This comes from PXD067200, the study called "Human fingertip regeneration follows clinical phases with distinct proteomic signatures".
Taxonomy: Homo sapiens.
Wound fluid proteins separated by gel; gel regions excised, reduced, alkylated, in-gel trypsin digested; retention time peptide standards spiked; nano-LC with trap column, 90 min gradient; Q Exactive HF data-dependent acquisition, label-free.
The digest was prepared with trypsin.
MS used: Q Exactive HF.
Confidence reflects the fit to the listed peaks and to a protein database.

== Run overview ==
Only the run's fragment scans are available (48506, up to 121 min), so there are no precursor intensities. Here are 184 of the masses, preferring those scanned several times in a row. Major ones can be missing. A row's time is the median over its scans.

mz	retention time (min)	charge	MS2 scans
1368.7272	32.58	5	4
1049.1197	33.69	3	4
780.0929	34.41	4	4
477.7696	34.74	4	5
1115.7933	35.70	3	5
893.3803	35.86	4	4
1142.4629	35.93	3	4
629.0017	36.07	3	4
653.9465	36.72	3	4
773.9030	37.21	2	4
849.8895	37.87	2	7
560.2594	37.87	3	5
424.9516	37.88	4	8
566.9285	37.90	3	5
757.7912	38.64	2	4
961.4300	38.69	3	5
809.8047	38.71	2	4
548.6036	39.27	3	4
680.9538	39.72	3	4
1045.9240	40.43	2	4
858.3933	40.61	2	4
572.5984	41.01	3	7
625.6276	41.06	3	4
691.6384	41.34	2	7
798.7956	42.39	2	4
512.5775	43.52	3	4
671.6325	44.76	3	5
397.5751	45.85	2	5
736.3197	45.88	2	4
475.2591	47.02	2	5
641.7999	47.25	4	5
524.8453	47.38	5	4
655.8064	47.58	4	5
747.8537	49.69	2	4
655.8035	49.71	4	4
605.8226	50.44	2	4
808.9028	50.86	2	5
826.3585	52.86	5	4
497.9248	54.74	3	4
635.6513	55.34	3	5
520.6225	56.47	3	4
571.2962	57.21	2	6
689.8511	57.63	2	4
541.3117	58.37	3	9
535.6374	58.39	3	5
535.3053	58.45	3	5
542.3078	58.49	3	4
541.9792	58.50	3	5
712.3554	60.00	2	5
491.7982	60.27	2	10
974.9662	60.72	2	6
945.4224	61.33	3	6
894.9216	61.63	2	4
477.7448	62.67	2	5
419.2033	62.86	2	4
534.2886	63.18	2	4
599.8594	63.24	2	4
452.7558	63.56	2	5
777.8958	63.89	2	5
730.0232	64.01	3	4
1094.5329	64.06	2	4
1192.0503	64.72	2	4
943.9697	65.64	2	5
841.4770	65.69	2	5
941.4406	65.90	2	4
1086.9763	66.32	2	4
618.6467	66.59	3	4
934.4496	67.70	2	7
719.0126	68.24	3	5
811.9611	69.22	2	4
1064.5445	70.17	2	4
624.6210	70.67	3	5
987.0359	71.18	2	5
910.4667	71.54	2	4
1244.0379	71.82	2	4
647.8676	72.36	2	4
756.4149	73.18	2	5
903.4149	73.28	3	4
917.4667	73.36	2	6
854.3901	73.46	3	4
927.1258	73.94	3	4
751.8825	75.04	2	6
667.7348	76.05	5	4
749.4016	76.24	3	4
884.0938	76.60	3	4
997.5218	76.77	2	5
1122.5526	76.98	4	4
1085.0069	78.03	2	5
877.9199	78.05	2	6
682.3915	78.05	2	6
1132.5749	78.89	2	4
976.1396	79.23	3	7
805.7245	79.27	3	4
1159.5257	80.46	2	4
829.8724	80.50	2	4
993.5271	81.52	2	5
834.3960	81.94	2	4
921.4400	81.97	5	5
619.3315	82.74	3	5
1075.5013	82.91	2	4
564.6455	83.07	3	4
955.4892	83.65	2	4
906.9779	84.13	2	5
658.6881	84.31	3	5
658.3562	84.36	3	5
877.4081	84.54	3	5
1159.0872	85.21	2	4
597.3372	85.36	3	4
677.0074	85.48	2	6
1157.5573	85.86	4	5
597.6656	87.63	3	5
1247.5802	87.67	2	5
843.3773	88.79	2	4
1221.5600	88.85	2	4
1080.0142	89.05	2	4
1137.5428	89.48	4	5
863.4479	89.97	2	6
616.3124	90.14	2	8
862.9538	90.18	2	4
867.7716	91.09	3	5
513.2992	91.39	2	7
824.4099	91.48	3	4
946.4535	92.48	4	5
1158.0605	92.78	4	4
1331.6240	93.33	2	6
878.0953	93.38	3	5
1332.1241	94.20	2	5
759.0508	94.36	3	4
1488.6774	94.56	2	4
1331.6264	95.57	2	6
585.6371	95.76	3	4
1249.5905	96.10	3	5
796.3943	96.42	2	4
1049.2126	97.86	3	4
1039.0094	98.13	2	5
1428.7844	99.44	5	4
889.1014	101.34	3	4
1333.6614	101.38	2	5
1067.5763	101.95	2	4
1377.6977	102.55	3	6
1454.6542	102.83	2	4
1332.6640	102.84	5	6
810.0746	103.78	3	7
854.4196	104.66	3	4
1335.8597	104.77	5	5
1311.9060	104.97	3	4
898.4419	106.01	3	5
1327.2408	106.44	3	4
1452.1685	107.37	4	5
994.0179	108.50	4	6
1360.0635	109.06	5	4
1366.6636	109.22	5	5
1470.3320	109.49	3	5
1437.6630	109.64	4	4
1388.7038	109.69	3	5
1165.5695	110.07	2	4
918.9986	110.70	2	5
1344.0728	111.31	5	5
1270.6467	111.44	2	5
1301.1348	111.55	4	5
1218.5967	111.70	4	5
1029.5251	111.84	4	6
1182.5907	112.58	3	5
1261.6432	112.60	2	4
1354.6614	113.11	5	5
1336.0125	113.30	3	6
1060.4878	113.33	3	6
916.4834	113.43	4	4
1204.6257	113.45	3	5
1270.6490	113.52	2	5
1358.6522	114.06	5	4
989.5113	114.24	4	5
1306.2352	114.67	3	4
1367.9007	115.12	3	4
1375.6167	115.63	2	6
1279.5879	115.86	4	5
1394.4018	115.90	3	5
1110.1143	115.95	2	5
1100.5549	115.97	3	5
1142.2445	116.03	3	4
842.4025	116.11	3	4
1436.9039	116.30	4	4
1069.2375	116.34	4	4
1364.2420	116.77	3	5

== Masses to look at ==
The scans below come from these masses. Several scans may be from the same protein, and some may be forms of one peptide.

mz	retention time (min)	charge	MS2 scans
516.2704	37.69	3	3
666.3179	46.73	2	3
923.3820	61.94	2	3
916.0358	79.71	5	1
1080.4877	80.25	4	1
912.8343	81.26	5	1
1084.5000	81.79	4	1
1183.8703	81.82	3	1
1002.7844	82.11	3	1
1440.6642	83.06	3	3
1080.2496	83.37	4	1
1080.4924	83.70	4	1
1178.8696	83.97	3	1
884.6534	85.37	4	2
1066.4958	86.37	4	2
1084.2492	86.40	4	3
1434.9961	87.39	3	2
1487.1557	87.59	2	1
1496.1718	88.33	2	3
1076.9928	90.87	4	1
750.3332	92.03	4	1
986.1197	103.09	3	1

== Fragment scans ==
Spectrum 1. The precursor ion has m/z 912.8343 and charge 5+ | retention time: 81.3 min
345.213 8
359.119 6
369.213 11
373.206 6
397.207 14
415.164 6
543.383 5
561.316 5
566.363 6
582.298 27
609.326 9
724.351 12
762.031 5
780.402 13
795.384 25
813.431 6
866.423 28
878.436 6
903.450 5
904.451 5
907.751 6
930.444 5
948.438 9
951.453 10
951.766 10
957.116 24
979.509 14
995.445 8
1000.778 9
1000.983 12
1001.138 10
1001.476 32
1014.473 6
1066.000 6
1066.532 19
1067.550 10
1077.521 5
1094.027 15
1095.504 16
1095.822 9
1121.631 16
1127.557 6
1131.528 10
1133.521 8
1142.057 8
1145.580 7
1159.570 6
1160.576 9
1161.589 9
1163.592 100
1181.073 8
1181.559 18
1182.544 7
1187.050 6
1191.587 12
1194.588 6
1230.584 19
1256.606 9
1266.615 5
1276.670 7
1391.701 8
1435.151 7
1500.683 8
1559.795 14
What each peak is: {"y5": 609.326, "y6": 724.351, "y7": 795.384, "y8": 866.423, "y9": 979.509, "y10": 1066.532, "y11": 1163.592, "y11^2": 582.298, "y12": 1276.670, "y13": 1391.701, "y15": 1559.795, "y15^2": 780.402, "b7": 948.438, "b18^3": 762.031, "b20^2": 1256.606, "b24^3": 1001.138, "b27^3": 1095.504, "y11-18": 1145.580, "y23-17^2": 1230.584, "y26-18^2": 1435.151, "b18-18^2": 1133.521, "int. END": 359.119, "int. PSLA": 369.213, "int. PADL": 397.207, "int. MPAD": 415.164, "b24^3+i": 1001.476}
Likeliest peptide: LKEC[Carbamidomethyl]C[Carbamidomethyl]EKPLLEK[Carboxymethyl]SHC[Carbamidomethyl]IAEVENDEMPADLPSLAADFVESK [very weak, 20%]; LK[Carboxymethyl]EC[Carbamidomethyl]C[Carbamidomethyl]EKPLLEKSHC[Carbamidomethyl]IAEVENDEMPADLPSLAADFVESK [very weak, 5%]; LKEC[Carbamidomethyl]C[Carbamidomethyl]EK[Carboxymethyl]PLLEKSHC[Carbamidomethyl]IAEVENDEMPADLPSLAADFVESK [very weak, 5%]
The site of the modification is ambiguous.
Protein: Albumin (ALB, P02768), if the peptide is right

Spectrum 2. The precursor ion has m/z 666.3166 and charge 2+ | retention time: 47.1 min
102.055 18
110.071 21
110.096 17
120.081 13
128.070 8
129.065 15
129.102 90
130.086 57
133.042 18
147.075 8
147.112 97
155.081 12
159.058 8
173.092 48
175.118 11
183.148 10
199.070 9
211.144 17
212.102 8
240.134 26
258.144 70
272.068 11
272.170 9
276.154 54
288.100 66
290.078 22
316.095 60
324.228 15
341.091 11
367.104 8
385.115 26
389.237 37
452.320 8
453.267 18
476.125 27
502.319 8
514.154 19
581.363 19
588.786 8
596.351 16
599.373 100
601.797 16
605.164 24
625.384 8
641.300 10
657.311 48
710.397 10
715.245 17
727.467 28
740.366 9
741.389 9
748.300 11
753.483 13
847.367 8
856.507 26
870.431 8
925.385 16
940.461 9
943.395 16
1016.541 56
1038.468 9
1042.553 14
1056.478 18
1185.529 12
What each peak is: {"y1": 147.112, "y2": 276.154, "y3": 389.237, "y4": 502.319, "y5": 599.373, "y6": 727.467, "y7": 856.507, "y8": 1016.541, "y9^2": 588.786, "b2": 316.095, "b3": 476.125, "b4": 605.164, "b7": 943.395, "b8": 1056.478, "b9": 1185.529, "y1-18": 129.102, "y1-17": 130.086, "y2-18": 258.144, "y5-18": 581.363, "b5-18": 715.245, "b7-18": 925.385, "b8-18": 1038.468, "a1": 128.070, "a2": 288.100, "p-18^2": 657.311, "int. PL-28": 183.148, "int. PL": 211.144, "int. C[Carbamidomethyl]E-18": 272.068, "int. C[Carbamidomethyl]E": 290.078, "int. PLL": 324.228, "int. KPLL": 452.320, "int. PLLE": 453.267, "imm(E)": 102.055, "imm(C(cam))": 133.042}
Likeliest peptide: [Delta:H(2)C(2)]-EC[Carbamidomethyl]C[Carbamidomethyl]EKPLLEK [strong, 90%]
Protein: Albumin (ALB, P02768)

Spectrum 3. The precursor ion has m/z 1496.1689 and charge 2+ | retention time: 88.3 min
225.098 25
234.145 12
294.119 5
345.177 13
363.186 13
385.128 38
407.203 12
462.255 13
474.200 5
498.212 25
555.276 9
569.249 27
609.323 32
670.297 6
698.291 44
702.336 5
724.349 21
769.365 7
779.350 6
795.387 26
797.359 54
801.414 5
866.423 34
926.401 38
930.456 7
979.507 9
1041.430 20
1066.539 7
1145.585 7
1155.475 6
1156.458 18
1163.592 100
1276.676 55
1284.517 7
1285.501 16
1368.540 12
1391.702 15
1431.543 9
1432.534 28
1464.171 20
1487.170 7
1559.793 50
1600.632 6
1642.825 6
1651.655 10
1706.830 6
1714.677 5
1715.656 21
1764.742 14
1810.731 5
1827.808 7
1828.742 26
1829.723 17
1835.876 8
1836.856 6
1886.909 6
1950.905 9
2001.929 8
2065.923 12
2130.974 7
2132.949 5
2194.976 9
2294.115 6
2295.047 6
What each peak is: {"y2": 234.145, "y3": 363.186, "y4": 462.255, "y5": 609.323, "y6": 724.349, "y7": 795.387, "y8": 866.423, "y9": 979.507, "y10": 1066.539, "y11": 1163.592, "y12": 1276.676, "y13": 1391.702, "y15": 1559.793, "y16": 1706.830, "y17": 1835.876, "y18": 1950.905, "y19": 2065.923, "y20": 2194.976, "b2": 225.098, "b3": 385.128, "b4": 498.212, "b5": 569.249, "b6": 698.291, "b7": 797.359, "b8": 926.401, "b9": 1041.430, "b10": 1156.458, "b11": 1285.501, "b12": 1432.534, "b14": 1600.632, "b15": 1715.656, "b16": 1828.742, "y3-18": 345.177, "y11-18": 1145.585, "y16-64": 1642.825, "y18-64": 1886.909, "y19-64": 2001.929, "y20-64": 2130.974, "b7-18": 779.350, "b12-64": 1368.540, "b15-64": 1651.655, "b16-64": 1764.742, "b16-18": 1810.731, "b20-64": 2132.949, "a6": 670.297, "a7": 769.365, "p-64^2": 1464.171, "p-18^2": 1487.170, "int. C[Carbamidomethyl]IAE": 474.200, "int. PSLAAD": 555.276}
Likeliest peptide: SHC[Carbamidomethyl]IAEVEN[Deamidated]DEM[Oxidation]PADLPSLAADFVESK [very strong, 99%]
Protein: Albumin (ALB, P02768)

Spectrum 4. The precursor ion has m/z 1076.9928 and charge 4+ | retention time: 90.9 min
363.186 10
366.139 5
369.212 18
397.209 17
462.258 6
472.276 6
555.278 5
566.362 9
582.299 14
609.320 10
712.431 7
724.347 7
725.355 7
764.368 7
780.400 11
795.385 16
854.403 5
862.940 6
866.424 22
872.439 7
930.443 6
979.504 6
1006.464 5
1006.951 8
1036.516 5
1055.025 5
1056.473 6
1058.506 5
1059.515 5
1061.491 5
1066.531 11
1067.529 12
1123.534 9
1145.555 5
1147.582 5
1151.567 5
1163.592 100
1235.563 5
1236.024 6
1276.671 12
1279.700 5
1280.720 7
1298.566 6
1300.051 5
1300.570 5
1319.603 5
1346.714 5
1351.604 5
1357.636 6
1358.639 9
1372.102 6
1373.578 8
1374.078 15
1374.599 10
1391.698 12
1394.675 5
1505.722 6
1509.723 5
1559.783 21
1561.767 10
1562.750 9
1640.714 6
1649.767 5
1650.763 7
What each peak is: {"y3": 363.186, "y4": 462.258, "y5": 609.320, "y6": 724.347, "y7": 795.385, "y8": 866.424, "y9": 979.504, "y10": 1066.531, "y11": 1163.592, "y11^2": 582.299, "y12": 1276.671, "y13": 1391.698, "y15": 1559.783, "y15^2": 780.400, "b16^2": 1006.951, "b17^2": 1056.473, "b21^2": 1300.051, "b22^2": 1373.578, "y25-18^2": 1374.599, "b10-17": 1298.566, "int. PSLA": 369.212, "int. PADL": 397.209, "int. PSLAAD": 555.278, "y10+i": 1067.529, "b22^2+i": 1374.078}
Likeliest peptide: [Formyl]-EC[Carbamidomethyl]C[Carbamidomethyl]EKPLLEKSHC[Carbamidomethyl]IAEVENDEM[Oxidation]PADLPSLAADFVESK [very weak, 10%]; EC[Carbamidomethyl]C[Carbamidomethyl]EKPLLEKS[Formyl]HC[Carbamidomethyl]IAEVENDEM[Oxidation]PADLPSLAADFVESK [very weak, 10%]; EC[Carbamidomethyl]C[Carbamidomethyl]EK[Formyl]PLLEKSHC[Carbamidomethyl]IAEVENDEM[Oxidation]PADLPSLAADFVESK [very weak, 5%]; EC[Carbamidomethyl]C[Carbamidomethyl]EKPLLEK[Formyl]SHC[Carbamidomethyl]IAEVENDEM[Oxidation]PADLPSLAADFVESK [very weak, 5%]
The site of the modification is ambiguous.
Protein: Albumin (ALB, P02768), if the peptide is right

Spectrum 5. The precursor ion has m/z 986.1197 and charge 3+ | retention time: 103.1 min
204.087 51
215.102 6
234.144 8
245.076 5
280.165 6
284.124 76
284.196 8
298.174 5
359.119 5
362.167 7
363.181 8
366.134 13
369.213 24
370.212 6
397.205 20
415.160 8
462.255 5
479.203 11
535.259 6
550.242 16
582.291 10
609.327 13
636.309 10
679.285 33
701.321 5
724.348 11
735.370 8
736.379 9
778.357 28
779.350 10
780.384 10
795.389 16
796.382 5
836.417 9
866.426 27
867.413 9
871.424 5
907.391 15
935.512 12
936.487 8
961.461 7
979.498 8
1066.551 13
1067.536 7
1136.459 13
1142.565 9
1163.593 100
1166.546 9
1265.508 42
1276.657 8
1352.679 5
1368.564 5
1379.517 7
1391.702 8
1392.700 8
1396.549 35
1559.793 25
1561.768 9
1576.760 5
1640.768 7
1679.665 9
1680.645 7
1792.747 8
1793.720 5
What each peak is: {"y2": 234.144, "y3": 363.181, "y4": 462.255, "y5": 609.327, "y6": 724.348, "y7": 795.389, "y8": 866.426, "y9": 979.498, "y10": 1066.551, "y11": 1163.593, "y11^2": 582.291, "y12": 1276.657, "y13": 1391.702, "y15": 1559.793, "b7": 779.350, "b15": 1680.645, "b16": 1793.720, "y7-17": 778.357, "b12-18": 1379.517, "int. LPS-18": 280.165, "int. PAD": 284.124, "int. LPS": 298.174, "int. END": 359.119, "int. PSLA": 369.213, "int. PADL": 397.205, "int. MPAD": 415.160, "y13+i": 1392.700}
Likeliest peptide: S[Dehydrated]HC[Carbamidomethyl]IAEVENDEMPADLPSLAADFVESK [very weak, 30%]; SHC[Carbamidomethyl]IAEVEND[Dehydrated]EMPADLPSLAADFVESK [very weak, 25%]; SHC[Carbamidomethyl]IAE[Dehydrated]VENDEMPADLPSLAADFVESK [very weak, 20%]; SHC[Carbamidomethyl]IAEVENDE[Dehydrated]MPADLPSLAADFVESK [very weak, 5%]
The site of the modification is ambiguous.
Protein: Albumin (ALB, P02768), if the peptide is right

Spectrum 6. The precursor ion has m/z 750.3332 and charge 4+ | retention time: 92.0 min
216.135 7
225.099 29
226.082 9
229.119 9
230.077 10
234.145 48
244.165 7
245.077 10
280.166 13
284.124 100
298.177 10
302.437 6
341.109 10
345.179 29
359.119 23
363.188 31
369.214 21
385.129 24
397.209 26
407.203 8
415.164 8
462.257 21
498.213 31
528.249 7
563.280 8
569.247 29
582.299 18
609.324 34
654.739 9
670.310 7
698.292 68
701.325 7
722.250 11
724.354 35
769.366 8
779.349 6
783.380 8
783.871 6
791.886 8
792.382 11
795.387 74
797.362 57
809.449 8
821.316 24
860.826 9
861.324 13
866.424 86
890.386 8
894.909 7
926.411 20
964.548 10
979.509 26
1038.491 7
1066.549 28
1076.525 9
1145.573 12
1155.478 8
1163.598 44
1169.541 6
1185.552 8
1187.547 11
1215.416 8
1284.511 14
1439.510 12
Relative to scan 3, the neutral mass is about 6.98 Da heavier. Shared peaks include scan 3's y4, y5, y6, y7, y8, y9, y10 and y11. Moved by the same mass: scan 3's b12 to 1439.510.
What each peak is: {"y2": 234.145, "y3": 363.188, "y4": 462.257, "y5": 609.324, "y6": 724.354, "y7": 795.387, "y8": 866.424, "y9": 979.509, "y10": 1066.549, "y11": 1163.598, "y11^2": 582.299, "b2": 225.099, "b3": 385.129, "b4": 498.213, "b5": 569.247, "b6": 698.292, "b7": 797.362, "b8": 926.411, "b11^2": 654.739, "b12": 1439.510, "y2-18": 216.135, "y3-18": 345.179, "y11-18": 1145.573, "b7-18": 779.349, "a7": 769.366, "int. EV": 229.119, "int. LPS-18": 280.166, "int. PAD": 284.124, "int. LPS": 298.177, "int. PSLA": 369.214, "int. PADL": 397.209, "int. MPAD": 415.164}
Likeliest peptide: SHC[Carbamidomethyl]IAEVENDEMPADLPSLAADFVESK with an aluminium ion in place of three protons (+23.958 Da); the site is not settled [strong, 90%]
Protein: Albumin (ALB, P02768)

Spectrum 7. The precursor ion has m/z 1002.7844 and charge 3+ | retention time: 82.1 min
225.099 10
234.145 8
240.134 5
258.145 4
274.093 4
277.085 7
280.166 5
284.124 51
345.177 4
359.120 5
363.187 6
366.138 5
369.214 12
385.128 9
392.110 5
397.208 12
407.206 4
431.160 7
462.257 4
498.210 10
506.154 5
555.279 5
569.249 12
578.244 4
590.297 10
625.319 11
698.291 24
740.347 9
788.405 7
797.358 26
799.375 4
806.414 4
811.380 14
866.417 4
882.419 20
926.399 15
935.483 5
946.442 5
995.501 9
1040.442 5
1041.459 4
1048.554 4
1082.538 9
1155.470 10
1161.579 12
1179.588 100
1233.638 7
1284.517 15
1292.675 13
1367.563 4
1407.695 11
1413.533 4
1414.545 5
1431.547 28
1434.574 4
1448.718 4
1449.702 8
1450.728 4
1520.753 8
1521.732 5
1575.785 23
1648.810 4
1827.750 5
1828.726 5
What each peak is: nothing assigned
Likeliest peptide: no reliable match

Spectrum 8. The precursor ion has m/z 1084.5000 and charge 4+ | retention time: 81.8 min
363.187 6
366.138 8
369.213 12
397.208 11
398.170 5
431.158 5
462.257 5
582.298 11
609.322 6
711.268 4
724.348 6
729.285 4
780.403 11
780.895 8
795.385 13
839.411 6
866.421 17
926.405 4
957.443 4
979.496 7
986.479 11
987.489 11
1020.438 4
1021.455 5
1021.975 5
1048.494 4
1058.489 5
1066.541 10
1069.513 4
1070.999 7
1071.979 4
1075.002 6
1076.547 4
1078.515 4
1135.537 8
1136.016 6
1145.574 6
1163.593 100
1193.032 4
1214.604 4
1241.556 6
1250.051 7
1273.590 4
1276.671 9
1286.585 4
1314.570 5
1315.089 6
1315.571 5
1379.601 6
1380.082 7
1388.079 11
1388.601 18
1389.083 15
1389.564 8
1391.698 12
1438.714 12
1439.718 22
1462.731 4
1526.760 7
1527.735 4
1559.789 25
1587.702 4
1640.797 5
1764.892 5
What each peak is: {"y3": 363.187, "y4": 462.257, "y5": 609.322, "y6": 724.348, "y7": 795.385, "y8": 866.421, "y9": 979.496, "y10": 1066.541, "y11": 1163.593, "y11^2": 582.298, "y12": 1276.671, "y13": 1391.698, "y14": 1462.731, "y15": 1559.789, "y15^2": 780.403, "b15^2": 957.443, "b18^2": 1136.016, "b19^2": 1193.032, "b21^2": 1315.089, "b22^2": 1388.601, "b25^3": 1020.438, "y11-18": 1145.574, "b20-18^2": 1241.556, "b22-18^2": 1379.601, "b22-17^2": 1380.082, "int. PSLA": 369.213, "int. PADL": 397.208, "int. M[Oxidation]PAD": 431.158}
Likeliest peptide: EC[Carbamidomethyl]C[Carbamidomethyl]EK[Carboxymethyl]PLLEKSHC[Carbamidomethyl]IAEVENDEM[Oxidation]PADLPSLAADFVESK [very weak, 20%]; EC[Carbamidomethyl]C[Carbamidomethyl]EKPLLEK[Carboxymethyl]SHC[Carbamidomethyl]IAEVENDEM[Oxidation]PADLPSLAADFVESK [very weak, 15%]
The site of the modification is ambiguous.
Protein: Albumin (ALB, P02768), if the peptide is right

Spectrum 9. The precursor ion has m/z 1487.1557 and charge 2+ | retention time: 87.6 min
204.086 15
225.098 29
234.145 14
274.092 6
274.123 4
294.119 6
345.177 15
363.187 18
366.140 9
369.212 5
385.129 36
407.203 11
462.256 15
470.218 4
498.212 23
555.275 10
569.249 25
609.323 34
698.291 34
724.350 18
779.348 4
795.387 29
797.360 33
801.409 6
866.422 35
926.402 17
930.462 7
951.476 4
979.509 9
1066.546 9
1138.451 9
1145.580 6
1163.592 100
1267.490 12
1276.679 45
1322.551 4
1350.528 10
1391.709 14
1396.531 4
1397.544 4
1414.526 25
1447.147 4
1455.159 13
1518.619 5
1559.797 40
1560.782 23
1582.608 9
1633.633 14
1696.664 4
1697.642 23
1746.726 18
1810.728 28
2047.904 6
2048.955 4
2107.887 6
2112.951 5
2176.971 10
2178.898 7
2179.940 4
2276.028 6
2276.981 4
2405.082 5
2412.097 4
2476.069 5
Relative to scan 3, this peptide measures about 18.03 Da lighter. Shared peaks include that scan's y7, y8, y9, y10, y11, y12, y13 and y15. Shifted by that mass: that scan's b10 to 1138.451, b11 to 1267.490, b12 to 1414.526, b14 to 1582.608, b15 to 1697.642.
What each peak is: {"y2": 234.145, "y3": 363.187, "y4": 462.256, "y5": 609.323, "y6": 724.350, "y7": 795.387, "y8": 866.422, "y9": 979.509, "y10": 1066.546, "y11": 1163.592, "y12": 1276.679, "y13": 1391.709, "y15": 1559.797, "y19": 2047.904, "y20": 2176.971, "y21": 2276.028, "y22": 2405.082, "b2": 225.098, "b3": 385.129, "b4": 498.212, "b5": 569.249, "b6": 698.291, "b7": 797.360, "b8": 926.402, "b10": 1138.451, "b11": 1267.490, "b12": 1414.526, "b14": 1582.608, "b15": 1697.642, "b16": 1810.728, "b19": 2107.887, "y3-18": 345.177, "y11-18": 1145.580, "y20-64": 2112.951, "y23-64": 2412.097, "b7-18": 779.348, "b12-64": 1350.528, "b14-64": 1518.619, "b15-64": 1633.633, "b16-64": 1746.726, "a4": 470.218, "p-64^2": 1455.159, "int. C[Carbamidomethyl]I": 274.123, "int. PSLA": 369.212, "int. PSLAAD": 555.275}
Likeliest peptide: SHC[Carbamidomethyl]IAEVEN[Ammonia-loss]DEM[Oxidation]PADLPSLAADFVESK [moderate, 75%]
Protein: Albumin (ALB, P02768), if the peptide is right

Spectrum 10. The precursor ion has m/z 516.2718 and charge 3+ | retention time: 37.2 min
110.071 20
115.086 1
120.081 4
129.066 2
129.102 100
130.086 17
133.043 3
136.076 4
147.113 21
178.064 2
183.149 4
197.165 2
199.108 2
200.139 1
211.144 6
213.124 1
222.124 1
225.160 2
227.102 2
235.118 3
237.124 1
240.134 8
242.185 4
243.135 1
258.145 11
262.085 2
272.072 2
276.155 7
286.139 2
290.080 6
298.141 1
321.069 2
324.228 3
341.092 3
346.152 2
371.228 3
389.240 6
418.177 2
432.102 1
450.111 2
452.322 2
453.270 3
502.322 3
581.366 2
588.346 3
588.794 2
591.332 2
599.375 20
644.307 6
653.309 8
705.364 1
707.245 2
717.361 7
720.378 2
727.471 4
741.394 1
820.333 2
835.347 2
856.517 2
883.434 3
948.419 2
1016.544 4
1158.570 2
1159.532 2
Against scan 2, the neutral mass is about 215.17 Da heavier. Recurring here: scan 2's y2, y3, y4, y5, y6, y7, y8 and y9^2. Moved by the same mass: that scan's b4 to 820.333 (b6 here), b7 to 1158.570 (b9 here).
What each peak is: {"y1": 147.113, "y2": 276.155, "y3": 389.240, "y4": 502.322, "y5": 599.375, "y6": 727.471, "y7": 856.517, "y8": 1016.544, "y9^2": 588.794, "y10^2": 653.309, "y11^2": 717.361, "b2": 242.185, "b3": 371.228, "b5^2": 346.152, "b6": 820.333, "b7": 948.419, "b9": 1158.570, "y1-18": 129.102, "y1-17": 130.086, "y2-18": 258.145, "y5-18": 581.366, "y10-18^2": 644.307, "b2-17": 225.160, "int. PLL": 324.228, "int. KEC[Carbamidomethyl]": 418.177, "int. EC[Carbamidomethyl]C[Carbamidomethyl]-18": 432.102, "int. EC[Carbamidomethyl]C[Carbamidomethyl]": 450.111, "int. KPLL": 452.322, "int. PLLE": 453.270, "imm(C(cam))": 133.043}
Likeliest peptide: LKEC[Carbamidomethyl]C[Carbamidomethyl]EKPLLEK [very strong, 99%]
Protein: Albumin (ALB, P02768)

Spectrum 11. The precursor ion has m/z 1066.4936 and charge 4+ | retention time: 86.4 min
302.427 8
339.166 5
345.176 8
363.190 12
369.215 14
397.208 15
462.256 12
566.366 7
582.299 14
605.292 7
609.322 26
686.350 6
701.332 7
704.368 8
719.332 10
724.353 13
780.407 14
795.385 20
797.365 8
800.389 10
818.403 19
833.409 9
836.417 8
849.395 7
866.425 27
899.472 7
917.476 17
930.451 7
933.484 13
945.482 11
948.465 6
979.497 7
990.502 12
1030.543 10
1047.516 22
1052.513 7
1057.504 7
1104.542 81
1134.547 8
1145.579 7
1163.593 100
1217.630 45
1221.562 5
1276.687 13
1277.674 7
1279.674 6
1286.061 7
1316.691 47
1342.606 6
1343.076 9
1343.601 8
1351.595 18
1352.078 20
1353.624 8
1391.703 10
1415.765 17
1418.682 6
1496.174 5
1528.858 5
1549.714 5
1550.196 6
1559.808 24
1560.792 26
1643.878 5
What each peak is: {"y3": 363.190, "y4": 462.256, "y5": 609.322, "y6": 724.353, "y7": 795.385, "y8": 866.425, "y9": 979.497, "y11": 1163.593, "y11^2": 582.299, "y12": 1276.687, "y13": 1391.703, "y15": 1559.808, "y15^2": 780.407, "b20^2": 1221.562, "b21^2": 1286.061, "b22^2": 1351.595, "y3-18": 345.176, "y8-17": 849.395, "y11-18": 1145.579, "b22-17^2": 1343.076, "int. PSLA": 369.215, "int. PADL": 397.208}
Likeliest peptide: EC[Carbamidomethyl]C[Carbamidomethyl]EKPLLEKSHC[Carbamidomethyl]IAEVENDEMPADLPSLAADFVESK isolated at M+2 [strong, 85%]
Protein: Albumin (ALB, P02768)

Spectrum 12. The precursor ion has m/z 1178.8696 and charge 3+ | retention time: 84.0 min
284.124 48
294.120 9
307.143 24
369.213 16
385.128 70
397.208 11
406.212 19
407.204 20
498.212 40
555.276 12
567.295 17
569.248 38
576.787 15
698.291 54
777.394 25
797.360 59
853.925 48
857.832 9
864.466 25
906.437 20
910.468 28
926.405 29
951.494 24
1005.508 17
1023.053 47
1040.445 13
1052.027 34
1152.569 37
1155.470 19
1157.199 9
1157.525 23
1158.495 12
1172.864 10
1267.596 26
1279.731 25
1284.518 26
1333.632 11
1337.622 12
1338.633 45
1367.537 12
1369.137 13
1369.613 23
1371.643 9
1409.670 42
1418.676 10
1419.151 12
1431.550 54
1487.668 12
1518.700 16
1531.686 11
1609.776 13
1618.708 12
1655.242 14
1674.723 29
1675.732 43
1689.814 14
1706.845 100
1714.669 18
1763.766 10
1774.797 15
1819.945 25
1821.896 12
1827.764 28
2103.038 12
What each peak is: {"y2": 307.143, "y3": 406.212, "y25^2": 1419.151, "b3": 385.128, "b4": 498.212, "b5": 569.248, "b6": 698.291, "b7": 797.360, "b8": 926.405, "b9": 1040.445, "b10": 1155.470, "b11": 1284.518, "b12": 1431.550, "b15": 1714.669, "b15^2": 857.832, "b16": 1827.764, "p-18^3": 1172.864, "int. PAD": 284.124, "int. PSLA": 369.213, "int. PADL": 397.208, "int. PSLAAD": 555.276}
Likeliest peptide: SHC[Carbamidomethyl]IAEVENDEM[Oxidation]PADLPSLAADFVESK[Trimethyl]DVC[Carbamidomethyl]K [very weak, 35%]
Protein: Albumin (ALB, P02768), if the peptide is right

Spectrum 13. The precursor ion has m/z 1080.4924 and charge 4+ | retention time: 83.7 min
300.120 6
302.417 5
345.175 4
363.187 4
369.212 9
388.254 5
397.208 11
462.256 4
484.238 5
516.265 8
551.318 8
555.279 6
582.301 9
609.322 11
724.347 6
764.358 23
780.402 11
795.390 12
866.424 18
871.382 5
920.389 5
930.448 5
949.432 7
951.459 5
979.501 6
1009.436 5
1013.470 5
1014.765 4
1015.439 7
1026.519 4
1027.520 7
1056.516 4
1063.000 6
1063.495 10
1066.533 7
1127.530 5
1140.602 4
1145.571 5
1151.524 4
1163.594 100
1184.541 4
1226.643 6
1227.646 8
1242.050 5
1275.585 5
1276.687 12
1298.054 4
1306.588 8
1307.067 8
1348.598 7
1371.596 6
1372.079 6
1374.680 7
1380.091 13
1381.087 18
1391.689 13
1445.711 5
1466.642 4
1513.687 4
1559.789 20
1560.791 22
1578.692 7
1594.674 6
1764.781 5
What each peak is: {"y3": 363.187, "y4": 462.256, "y5": 609.322, "y6": 724.347, "y7": 795.390, "y8": 866.424, "y9": 979.501, "y10": 1066.533, "y11": 1163.594, "y11^2": 582.301, "y12": 1276.687, "y13": 1391.689, "y15": 1559.789, "y15^2": 780.402, "b15^2": 949.432, "b17^2": 1063.495, "b21^2": 1307.067, "b26^2": 1578.692, "y3-18": 345.175, "y11-18": 1145.571, "y13-17": 1374.680, "y14-17": 1445.711, "b21-18^2": 1298.054, "b22-18^2": 1371.596, "b22-17^2": 1372.079, "int. PSLA": 369.212, "int. PADL": 397.208, "int. PSLAAD": 555.279, "y15+i": 1560.791}
Likeliest peptide: [Acetyl]-EC[Carbamidomethyl]C[Carbamidomethyl]EKPLLEKSHC[Carbamidomethyl]IAEVENDEM[Oxidation]PADLPSLAADFVESK [very weak, 15%]; EC[Carbamidomethyl]C[Carbamidomethyl]EK[Acetyl]PLLEKSHC[Carbamidomethyl]IAEVENDEM[Oxidation]PADLPSLAADFVESK [very weak, 10%]; EC[Carbamidomethyl]C[Carbamidomethyl]EKPLLEK[Acetyl]SHC[Carbamidomethyl]IAEVENDEM[Oxidation]PADLPSLAADFVESK [very weak, 5%]
The site of the modification is ambiguous.
Protein: Albumin (ALB, P02768), if the peptide is right

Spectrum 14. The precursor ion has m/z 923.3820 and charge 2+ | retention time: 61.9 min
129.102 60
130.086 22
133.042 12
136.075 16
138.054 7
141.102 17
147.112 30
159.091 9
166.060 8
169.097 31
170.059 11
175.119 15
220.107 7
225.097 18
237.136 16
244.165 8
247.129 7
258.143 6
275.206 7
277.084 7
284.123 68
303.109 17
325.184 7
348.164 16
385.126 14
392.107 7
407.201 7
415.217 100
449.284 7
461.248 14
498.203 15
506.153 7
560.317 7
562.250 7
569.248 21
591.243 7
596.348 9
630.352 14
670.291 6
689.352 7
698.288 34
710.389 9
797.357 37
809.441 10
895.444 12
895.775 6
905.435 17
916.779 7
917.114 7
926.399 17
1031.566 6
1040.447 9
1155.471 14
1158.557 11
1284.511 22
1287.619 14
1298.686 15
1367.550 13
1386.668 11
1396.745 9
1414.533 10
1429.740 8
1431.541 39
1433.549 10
Compared with scan 3, this peptide measures about 1145.57 Da lighter. Shared peaks include that scan's b2, b3, b5, b6, b7 and b8.
What each peak is: {"y2": 247.129, "y4": 415.217, "y5": 562.250, "b2": 225.097, "b3": 385.126, "b5": 569.248, "b6": 698.288, "b7": 797.357, "b8": 926.399, "b9": 1040.447, "b10": 1155.471, "b11": 1284.511, "b12": 1431.541, "b12-64": 1367.550, "b12-17": 1414.533, "a6": 670.291, "int. PAD": 284.123, "int. DEM[Oxidation]": 392.107, "int. NDEM[Oxidation]": 506.153, "imm(C(cam))": 133.042}
Likeliest peptide: SHC[Carbamidomethyl]IAEVENDEM[Oxidation]PADL [very strong, 99%]
Protein: Albumin (ALB, P02768)

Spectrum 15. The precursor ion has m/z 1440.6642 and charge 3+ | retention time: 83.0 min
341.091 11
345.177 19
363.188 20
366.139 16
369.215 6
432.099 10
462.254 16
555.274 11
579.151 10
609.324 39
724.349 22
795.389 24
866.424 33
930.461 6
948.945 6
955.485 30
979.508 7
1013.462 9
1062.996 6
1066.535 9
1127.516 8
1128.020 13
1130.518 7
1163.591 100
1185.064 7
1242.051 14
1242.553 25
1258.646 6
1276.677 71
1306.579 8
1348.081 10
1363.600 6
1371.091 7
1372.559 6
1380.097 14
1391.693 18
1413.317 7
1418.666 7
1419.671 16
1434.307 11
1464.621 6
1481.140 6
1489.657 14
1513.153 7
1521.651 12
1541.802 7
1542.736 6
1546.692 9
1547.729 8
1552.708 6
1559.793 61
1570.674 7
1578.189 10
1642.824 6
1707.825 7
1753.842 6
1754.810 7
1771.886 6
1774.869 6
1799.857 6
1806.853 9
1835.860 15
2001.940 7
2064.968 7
What each peak is: nothing assigned
Likeliest peptide: not identified

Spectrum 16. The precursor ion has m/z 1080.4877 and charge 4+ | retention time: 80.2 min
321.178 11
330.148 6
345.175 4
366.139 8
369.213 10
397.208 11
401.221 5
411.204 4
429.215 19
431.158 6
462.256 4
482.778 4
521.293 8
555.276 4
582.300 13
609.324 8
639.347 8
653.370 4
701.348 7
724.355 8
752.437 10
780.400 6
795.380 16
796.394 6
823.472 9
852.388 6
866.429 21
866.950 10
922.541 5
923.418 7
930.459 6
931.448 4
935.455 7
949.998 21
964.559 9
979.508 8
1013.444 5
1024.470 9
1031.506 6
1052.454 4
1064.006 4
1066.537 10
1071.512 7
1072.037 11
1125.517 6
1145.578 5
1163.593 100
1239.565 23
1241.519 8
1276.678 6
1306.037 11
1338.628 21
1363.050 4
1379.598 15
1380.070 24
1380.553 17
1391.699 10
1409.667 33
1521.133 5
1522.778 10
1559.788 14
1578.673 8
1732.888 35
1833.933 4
What each peak is: nothing assigned
Likeliest peptide: no confident match

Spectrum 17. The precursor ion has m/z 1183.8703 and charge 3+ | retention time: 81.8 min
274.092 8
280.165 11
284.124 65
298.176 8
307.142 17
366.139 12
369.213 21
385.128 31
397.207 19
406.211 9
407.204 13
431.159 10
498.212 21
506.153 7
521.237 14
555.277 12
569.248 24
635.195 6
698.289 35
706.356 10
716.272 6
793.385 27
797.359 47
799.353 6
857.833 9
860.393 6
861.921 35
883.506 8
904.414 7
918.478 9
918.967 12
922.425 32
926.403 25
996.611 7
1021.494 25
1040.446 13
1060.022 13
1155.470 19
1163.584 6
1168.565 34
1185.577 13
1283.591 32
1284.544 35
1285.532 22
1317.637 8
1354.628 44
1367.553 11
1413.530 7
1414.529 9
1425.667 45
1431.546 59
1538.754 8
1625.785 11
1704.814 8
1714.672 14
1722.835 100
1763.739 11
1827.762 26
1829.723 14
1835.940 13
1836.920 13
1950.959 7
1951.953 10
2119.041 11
Compared with scan 14, this peptide measures about 1703.84 Da heavier. Shared peaks include that scan's b3, b5, b6, b7, b8, b9, b10 and b12. Moved by the same mass: that scan's y2 to 1950.959 (y17 here), y4 to 2119.041 (y19 here).
What each peak is: {"y2": 307.142, "y3": 406.211, "y4": 521.237, "y5": 706.356, "y6": 793.385, "y7": 922.425, "y8": 1021.494, "y9": 1168.565, "y10": 1283.591, "y11": 1354.628, "y12": 1425.667, "y13": 1538.754, "y14": 1625.785, "y15": 1722.835, "y15^2": 861.921, "y16": 1835.940, "y17": 1950.959, "y19": 2119.041, "y19^2": 1060.022, "b3": 385.128, "b4": 498.212, "b5": 569.248, "b6": 698.289, "b7": 797.359, "b8": 926.403, "b9": 1040.446, "b10": 1155.470, "b12": 1431.546, "b12^2": 716.272, "b15": 1714.672, "b15^2": 857.833, "b16": 1827.762, "y7-18": 904.414, "y15-18": 1704.814, "b12-64": 1367.553, "b12-18": 1413.530, "b12-17": 1414.529, "int. LPS-18": 280.165, "int. PAD": 284.124, "int. LPS": 298.176, "int. PSLA": 369.213, "int. PADL": 397.207, "int. M[Oxidation]PAD": 431.159, "int. NDEM[Oxidation]": 506.153, "int. PSLAAD": 555.277, "y17+i": 1951.953}
Likeliest peptide: SHC[Carbamidomethyl]IAEVENDEM[Oxidation]PADLPSLAADFVESK[Carbamidomethyl]DVC[Carbamidomethyl]K [strong, 90%]
Protein: Albumin (ALB, P02768)

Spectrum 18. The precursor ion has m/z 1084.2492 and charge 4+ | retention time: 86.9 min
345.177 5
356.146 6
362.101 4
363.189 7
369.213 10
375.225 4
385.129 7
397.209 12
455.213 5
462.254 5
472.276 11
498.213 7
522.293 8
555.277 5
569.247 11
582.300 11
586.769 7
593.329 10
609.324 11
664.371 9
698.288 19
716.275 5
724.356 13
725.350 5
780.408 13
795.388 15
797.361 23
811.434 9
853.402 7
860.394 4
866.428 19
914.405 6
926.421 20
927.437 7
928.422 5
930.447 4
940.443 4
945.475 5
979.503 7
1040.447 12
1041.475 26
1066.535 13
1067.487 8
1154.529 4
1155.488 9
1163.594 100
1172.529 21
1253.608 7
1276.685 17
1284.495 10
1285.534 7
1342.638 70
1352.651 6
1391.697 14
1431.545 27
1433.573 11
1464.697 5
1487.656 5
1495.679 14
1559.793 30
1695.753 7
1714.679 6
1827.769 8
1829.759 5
What each peak is: nothing assigned
Likeliest peptide: no reliable match

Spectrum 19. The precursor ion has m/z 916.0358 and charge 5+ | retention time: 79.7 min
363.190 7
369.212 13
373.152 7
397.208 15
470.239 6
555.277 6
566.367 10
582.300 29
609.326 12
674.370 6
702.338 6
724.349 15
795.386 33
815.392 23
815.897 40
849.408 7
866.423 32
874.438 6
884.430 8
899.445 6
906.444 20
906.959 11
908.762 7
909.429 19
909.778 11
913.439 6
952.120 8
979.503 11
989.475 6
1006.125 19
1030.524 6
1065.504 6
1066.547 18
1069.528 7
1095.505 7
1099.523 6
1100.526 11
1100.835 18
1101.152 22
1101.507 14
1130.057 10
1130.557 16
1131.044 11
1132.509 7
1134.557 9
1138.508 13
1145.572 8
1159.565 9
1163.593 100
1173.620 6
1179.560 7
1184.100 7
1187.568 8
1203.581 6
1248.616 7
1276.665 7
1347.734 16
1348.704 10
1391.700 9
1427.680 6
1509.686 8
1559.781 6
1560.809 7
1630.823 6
What each peak is: {"y3": 363.190, "y5": 609.326, "y6": 724.349, "y7": 795.386, "y8": 866.423, "y9": 979.503, "y10": 1066.547, "y11": 1163.593, "y11^2": 582.300, "y12": 1276.665, "y13": 1391.700, "y15": 1559.781, "b27^3": 1100.835, "b28^3": 1138.508, "y8-17": 849.408, "y11-18": 1145.572, "y17-18^2": 909.429, "b17-17^2": 1069.528, "int. PSLA": 369.212, "int. PADL": 397.208, "int. PSLAAD": 555.277}
Likeliest peptide: LK[Carboxymethyl]EC[Carbamidomethyl]C[Carbamidomethyl]EKPLLEKSHC[Carbamidomethyl]IAEVENDEM[Oxidation]PADLPSLAADFVESK [very weak, 10%]; LKEC[Carbamidomethyl]C[Carbamidomethyl]EK[Carboxymethyl]PLLEKSHC[Carbamidomethyl]IAEVENDEM[Oxidation]PADLPSLAADFVESK [very weak, 10%]; LKEC[Carbamidomethyl]C[Carbamidomethyl]EKPLLEK[Carboxymethyl]SHC[Carbamidomethyl]IAEVENDEM[Oxidation]PADLPSLAADFVESK [very weak, 10%]
The site of the modification is ambiguous.
Protein: Albumin (ALB, P02768), if the peptide is right

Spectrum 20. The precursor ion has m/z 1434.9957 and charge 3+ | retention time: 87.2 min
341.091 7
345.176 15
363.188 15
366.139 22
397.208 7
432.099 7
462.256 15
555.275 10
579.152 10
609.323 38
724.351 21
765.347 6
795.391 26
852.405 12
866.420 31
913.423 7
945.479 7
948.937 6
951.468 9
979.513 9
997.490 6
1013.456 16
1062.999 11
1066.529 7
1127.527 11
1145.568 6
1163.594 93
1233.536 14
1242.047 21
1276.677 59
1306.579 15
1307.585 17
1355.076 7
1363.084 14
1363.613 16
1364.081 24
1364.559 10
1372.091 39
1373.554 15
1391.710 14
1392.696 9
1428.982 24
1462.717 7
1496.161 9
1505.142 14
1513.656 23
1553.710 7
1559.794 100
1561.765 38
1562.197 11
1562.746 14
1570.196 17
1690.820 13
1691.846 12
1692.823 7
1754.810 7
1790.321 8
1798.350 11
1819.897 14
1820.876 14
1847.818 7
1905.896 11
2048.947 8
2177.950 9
Compared with scan 6, the neutral mass is about 1304.66 Da heavier. Recurring here: that scan's y4, y5, y6, y7, y8, y9, y10 and y11.
What each peak is: {"y3": 363.188, "y4": 462.256, "y5": 609.323, "y6": 724.351, "y7": 795.391, "y8": 866.420, "y9": 979.513, "y10": 1066.529, "y11": 1163.594, "y12": 1276.677, "y13": 1391.710, "y14": 1462.717, "y15": 1559.794, "y16": 1690.820, "y17": 1819.897, "y19": 2048.947, "y20": 2177.950, "b4": 579.152, "b12": 1553.710, "b30^2": 1754.810, "b31^2": 1790.321, "b32^2": 1847.818, "y3-18": 345.176, "y11-18": 1145.568, "b3-18": 432.099, "b8-17": 1013.456, "b20-18^2": 1233.536, "b22-17^2": 1364.081, "b25-18^2": 1505.142, "b26-17^2": 1562.197, "p-18^3": 1428.982, "int. PADL": 397.208, "int. PSLAAD": 555.275}
Likeliest peptide: EC[Carbamidomethyl]C[Carbamidomethyl]EKPLLEK[Acetyl]SHC[Carbamidomethyl]IAEVENDEMPADLPSLAADFVESK [weak, 60%]; EC[Carbamidomethyl]C[Carbamidomethyl]EK[Acetyl]PLLEKSHC[Carbamidomethyl]IAEVENDEMPADLPSLAADFVESK [very weak, 15%]
The site of the modification is ambiguous.
Protein: Albumin (ALB, P02768), if the peptide is right

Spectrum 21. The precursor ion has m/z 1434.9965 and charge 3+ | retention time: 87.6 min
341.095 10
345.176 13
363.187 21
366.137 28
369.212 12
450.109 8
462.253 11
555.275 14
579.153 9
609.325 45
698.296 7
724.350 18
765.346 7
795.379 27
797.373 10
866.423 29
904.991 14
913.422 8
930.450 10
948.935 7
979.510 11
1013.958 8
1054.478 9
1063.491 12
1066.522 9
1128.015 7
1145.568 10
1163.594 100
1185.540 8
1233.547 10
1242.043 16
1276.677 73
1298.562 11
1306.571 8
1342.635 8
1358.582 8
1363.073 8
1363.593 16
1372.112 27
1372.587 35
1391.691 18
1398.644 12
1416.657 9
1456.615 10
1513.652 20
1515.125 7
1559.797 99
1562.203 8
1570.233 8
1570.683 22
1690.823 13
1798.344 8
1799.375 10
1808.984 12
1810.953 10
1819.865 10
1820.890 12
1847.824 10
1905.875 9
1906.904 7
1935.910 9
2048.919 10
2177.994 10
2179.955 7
What each peak is: {"y3": 363.187, "y4": 462.253, "y5": 609.325, "y6": 724.350, "y7": 795.379, "y8": 866.423, "y9": 979.510, "y10": 1066.522, "y11": 1163.594, "y12": 1276.677, "y13": 1391.691, "y15": 1559.797, "y16": 1690.823, "y17": 1819.865, "y19": 2048.919, "y20": 2177.994, "b3": 450.109, "b4": 579.153, "b11": 1416.657, "b16^2": 1013.958, "b17^2": 1063.491, "b18^2": 1128.015, "b22^2": 1372.587, "b24^2": 1456.615, "b26^2": 1570.683, "b32^2": 1847.824, "y3-18": 345.176, "y11-18": 1145.568, "b11-18": 1398.644, "b17-18^2": 1054.478, "b20-18^2": 1233.547, "b21-17^2": 1298.562, "b22-18^2": 1363.593, "int. PSLA": 369.212, "int. PSLAAD": 555.275}
Likeliest peptide: EC[Carbamidomethyl]C[Carbamidomethyl]EKPLLEK[Acetyl]SHC[Carbamidomethyl]IAEVENDEMPADLPSLAADFVESK [weak, 45%]; EC[Carbamidomethyl]C[Carbamidomethyl]EK[Acetyl]PLLEKSHC[Carbamidomethyl]IAEVENDEMPADLPSLAADFVESK [very weak, 35%]
The site of the modification is ambiguous.
Protein: Albumin (ALB, P02768), if the peptide is right

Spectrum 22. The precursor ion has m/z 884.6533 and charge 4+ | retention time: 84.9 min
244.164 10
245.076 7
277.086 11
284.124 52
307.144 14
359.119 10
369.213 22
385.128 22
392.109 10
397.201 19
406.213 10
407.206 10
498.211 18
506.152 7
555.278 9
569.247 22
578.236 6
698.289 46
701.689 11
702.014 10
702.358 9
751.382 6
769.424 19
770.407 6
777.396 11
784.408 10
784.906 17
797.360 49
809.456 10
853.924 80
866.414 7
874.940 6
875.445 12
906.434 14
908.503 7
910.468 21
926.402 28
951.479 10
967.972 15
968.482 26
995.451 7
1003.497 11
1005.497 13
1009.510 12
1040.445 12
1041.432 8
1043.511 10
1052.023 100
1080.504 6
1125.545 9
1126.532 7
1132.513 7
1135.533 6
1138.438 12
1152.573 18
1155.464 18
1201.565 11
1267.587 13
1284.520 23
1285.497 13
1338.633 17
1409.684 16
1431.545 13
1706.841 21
What each peak is: {"y2": 307.144, "y3": 406.213, "y19^3": 702.358, "y20^2": 1126.532, "b3": 385.128, "b4": 498.211, "b5": 569.247, "b6": 698.289, "b7": 797.360, "b8": 926.402, "b9": 1040.445, "b10": 1155.464, "b10^2": 578.236, "b11": 1284.520, "b12": 1431.545, "b10-17": 1138.438, "int. PAD": 284.124, "int. END": 359.119, "int. PSLA": 369.213, "int. DEM[Oxidation]": 392.109, "int. NDEM[Oxidation]": 506.152, "int. PSLAAD": 555.278}
Likeliest peptide: SHC[Carbamidomethyl]IAEVENDEM[Oxidation]PADLPSLAADFVESK[Carbamyl]DVC[Carbamidomethyl]K [very weak, 30%]
Protein: Albumin (ALB, P02768), if the peptide is right

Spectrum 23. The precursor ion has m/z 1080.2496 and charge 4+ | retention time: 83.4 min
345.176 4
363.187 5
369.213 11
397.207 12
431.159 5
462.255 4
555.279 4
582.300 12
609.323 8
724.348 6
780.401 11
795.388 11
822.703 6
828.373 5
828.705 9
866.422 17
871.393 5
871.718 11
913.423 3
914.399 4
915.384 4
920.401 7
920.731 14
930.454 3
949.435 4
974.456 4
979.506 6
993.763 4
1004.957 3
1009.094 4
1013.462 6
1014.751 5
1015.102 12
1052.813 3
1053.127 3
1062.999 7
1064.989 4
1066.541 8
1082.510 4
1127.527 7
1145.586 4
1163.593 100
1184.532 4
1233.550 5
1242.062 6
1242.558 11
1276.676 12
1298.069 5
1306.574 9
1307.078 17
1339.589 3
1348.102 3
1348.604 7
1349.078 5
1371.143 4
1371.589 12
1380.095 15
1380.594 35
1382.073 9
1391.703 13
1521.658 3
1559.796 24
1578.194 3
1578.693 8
What each peak is: {"y3": 363.187, "y4": 462.255, "y5": 609.323, "y6": 724.348, "y7": 795.388, "y8": 866.422, "y9": 979.506, "y10": 1066.541, "y11": 1163.593, "y11^2": 582.300, "y12": 1276.676, "y13": 1391.703, "y15": 1559.796, "y15^2": 780.401, "b22^2": 1380.095, "b22^3": 920.401, "b25^2": 1521.658, "b26^2": 1578.194, "y3-18": 345.176, "y11-18": 1145.586, "b22-17^2": 1371.589, "int. PSLA": 369.213, "int. PADL": 397.207, "int. PSLAAD": 555.279, "b22^3+i": 920.731, "b22^2+i": 1380.594, "b26^2+i": 1578.693}
Likeliest peptide: EC[Carbamidomethyl]C[Carbamidomethyl]EK[Carbamidomethyl]PLLEKSHC[Carbamidomethyl]IAEVENDEMPADLPSLAADFVESK [very weak, 10%]; EC[Carbamidomethyl]C[Carbamidomethyl]EKPLLEKSH[Carbamidomethyl]C[Carbamidomethyl]IAEVENDEMPADLPSLAADFVESK [very weak, 5%]; EC[Carbamidomethyl]C[Carbamidomethyl]EKPLLEK[Carbamidomethyl]SHC[Carbamidomethyl]IAEVENDEMPADLPSLAADFVESK [very weak, 5%]
The site of the modification is ambiguous.
Protein: Albumin (ALB, P02768), if the peptide is right

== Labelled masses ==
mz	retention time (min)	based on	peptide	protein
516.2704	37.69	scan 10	LKEC[Carbamidomethyl]C[Carbamidomethyl]EKPLLEK	ALB
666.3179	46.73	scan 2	[Delta:H(2)C(2)]-EC[Carbamidomethyl]C[Carbamidomethyl]EKPLLEK	ALB
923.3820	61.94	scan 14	SHC[Carbamidomethyl]IAEVENDEM[Oxidation]PADL	ALB
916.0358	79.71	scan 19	LK[Carboxymethyl]EC[Carbamidomethyl]C[Carbamidomethyl]EKPLLEKSHC[Carbamidomethyl]IAEVENDEM[Oxidation]PADLPSLAADFVESK (only a guess)	ALB, if the peptide is right
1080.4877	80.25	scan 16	unknown	-
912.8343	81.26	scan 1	LKEC[Carbamidomethyl]C[Carbamidomethyl]EKPLLEK[Carboxymethyl]SHC[Carbamidomethyl]IAEVENDEMPADLPSLAADFVESK (only a guess)	ALB, if the peptide is right
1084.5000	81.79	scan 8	EC[Carbamidomethyl]C[Carbamidomethyl]EK[Carboxymethyl]PLLEKSHC[Carbamidomethyl]IAEVENDEM[Oxidation]PADLPSLAADFVESK (only a guess)	ALB, if the peptide is right
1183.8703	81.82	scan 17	SHC[Carbamidomethyl]IAEVENDEM[Oxidation]PADLPSLAADFVESK[Carbamidomethyl]DVC[Carbamidomethyl]K	ALB
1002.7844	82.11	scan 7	unknown	-
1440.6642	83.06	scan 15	unknown	-
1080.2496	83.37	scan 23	EC[Carbamidomethyl]C[Carbamidomethyl]EK[Carbamidomethyl]PLLEKSHC[Carbamidomethyl]IAEVENDEMPADLPSLAADFVESK (only a guess)	ALB, if the peptide is right
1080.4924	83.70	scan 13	[Acetyl]-EC[Carbamidomethyl]C[Carbamidomethyl]EKPLLEKSHC[Carbamidomethyl]IAEVENDEM[Oxidation]PADLPSLAADFVESK (only a guess)	ALB, if the peptide is right
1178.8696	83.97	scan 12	SHC[Carbamidomethyl]IAEVENDEM[Oxidation]PADLPSLAADFVESK[Trimethyl]DVC[Carbamidomethyl]K (only a guess)	ALB, if the peptide is right
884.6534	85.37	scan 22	SHC[Carbamidomethyl]IAEVENDEM[Oxidation]PADLPSLAADFVESK[Carbamyl]DVC[Carbamidomethyl]K (only a guess)	ALB, if the peptide is right
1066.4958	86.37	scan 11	EC[Carbamidomethyl]C[Carbamidomethyl]EKPLLEKSHC[Carbamidomethyl]IAEVENDEMPADLPSLAADFVESK isolated at M+2	ALB
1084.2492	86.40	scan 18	unknown	-
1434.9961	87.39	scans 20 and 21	EC[Carbamidomethyl]C[Carbamidomethyl]EKPLLEK[Acetyl]SHC[Carbamidomethyl]IAEVENDEMPADLPSLAADFVESK (uncertain)	ALB, if the peptide is right
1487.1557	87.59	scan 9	SHC[Carbamidomethyl]IAEVEN[Ammonia-loss]DEM[Oxidation]PADLPSLAADFVESK (uncertain)	ALB, if the peptide is right
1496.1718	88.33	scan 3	SHC[Carbamidomethyl]IAEVEN[Deamidated]DEM[Oxidation]PADLPSLAADFVESK	ALB
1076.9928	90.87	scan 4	[Formyl]-EC[Carbamidomethyl]C[Carbamidomethyl]EKPLLEKSHC[Carbamidomethyl]IAEVENDEM[Oxidation]PADLPSLAADFVESK (only a guess)	ALB, if the peptide is right
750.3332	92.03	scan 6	SHC[Carbamidomethyl]IAEVENDEMPADLPSLAADFVESK plus an aluminium ion in place of three protons (+23.958 Da), site not determined	ALB
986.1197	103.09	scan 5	S[Dehydrated]HC[Carbamidomethyl]IAEVENDEMPADLPSLAADFVESK (only a guess)	ALB, if the peptide is right

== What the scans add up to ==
- Scans 2, 3, 6, 10, 11, 14 and 17: 6 peptides of Albumin (ALB, P02768). These scans cover residues 299-341 of its 609 residues. Scans 1, 4, 5, 8, 9, 12, 13, 19, 20, 21, 22 and 23 may belong here too.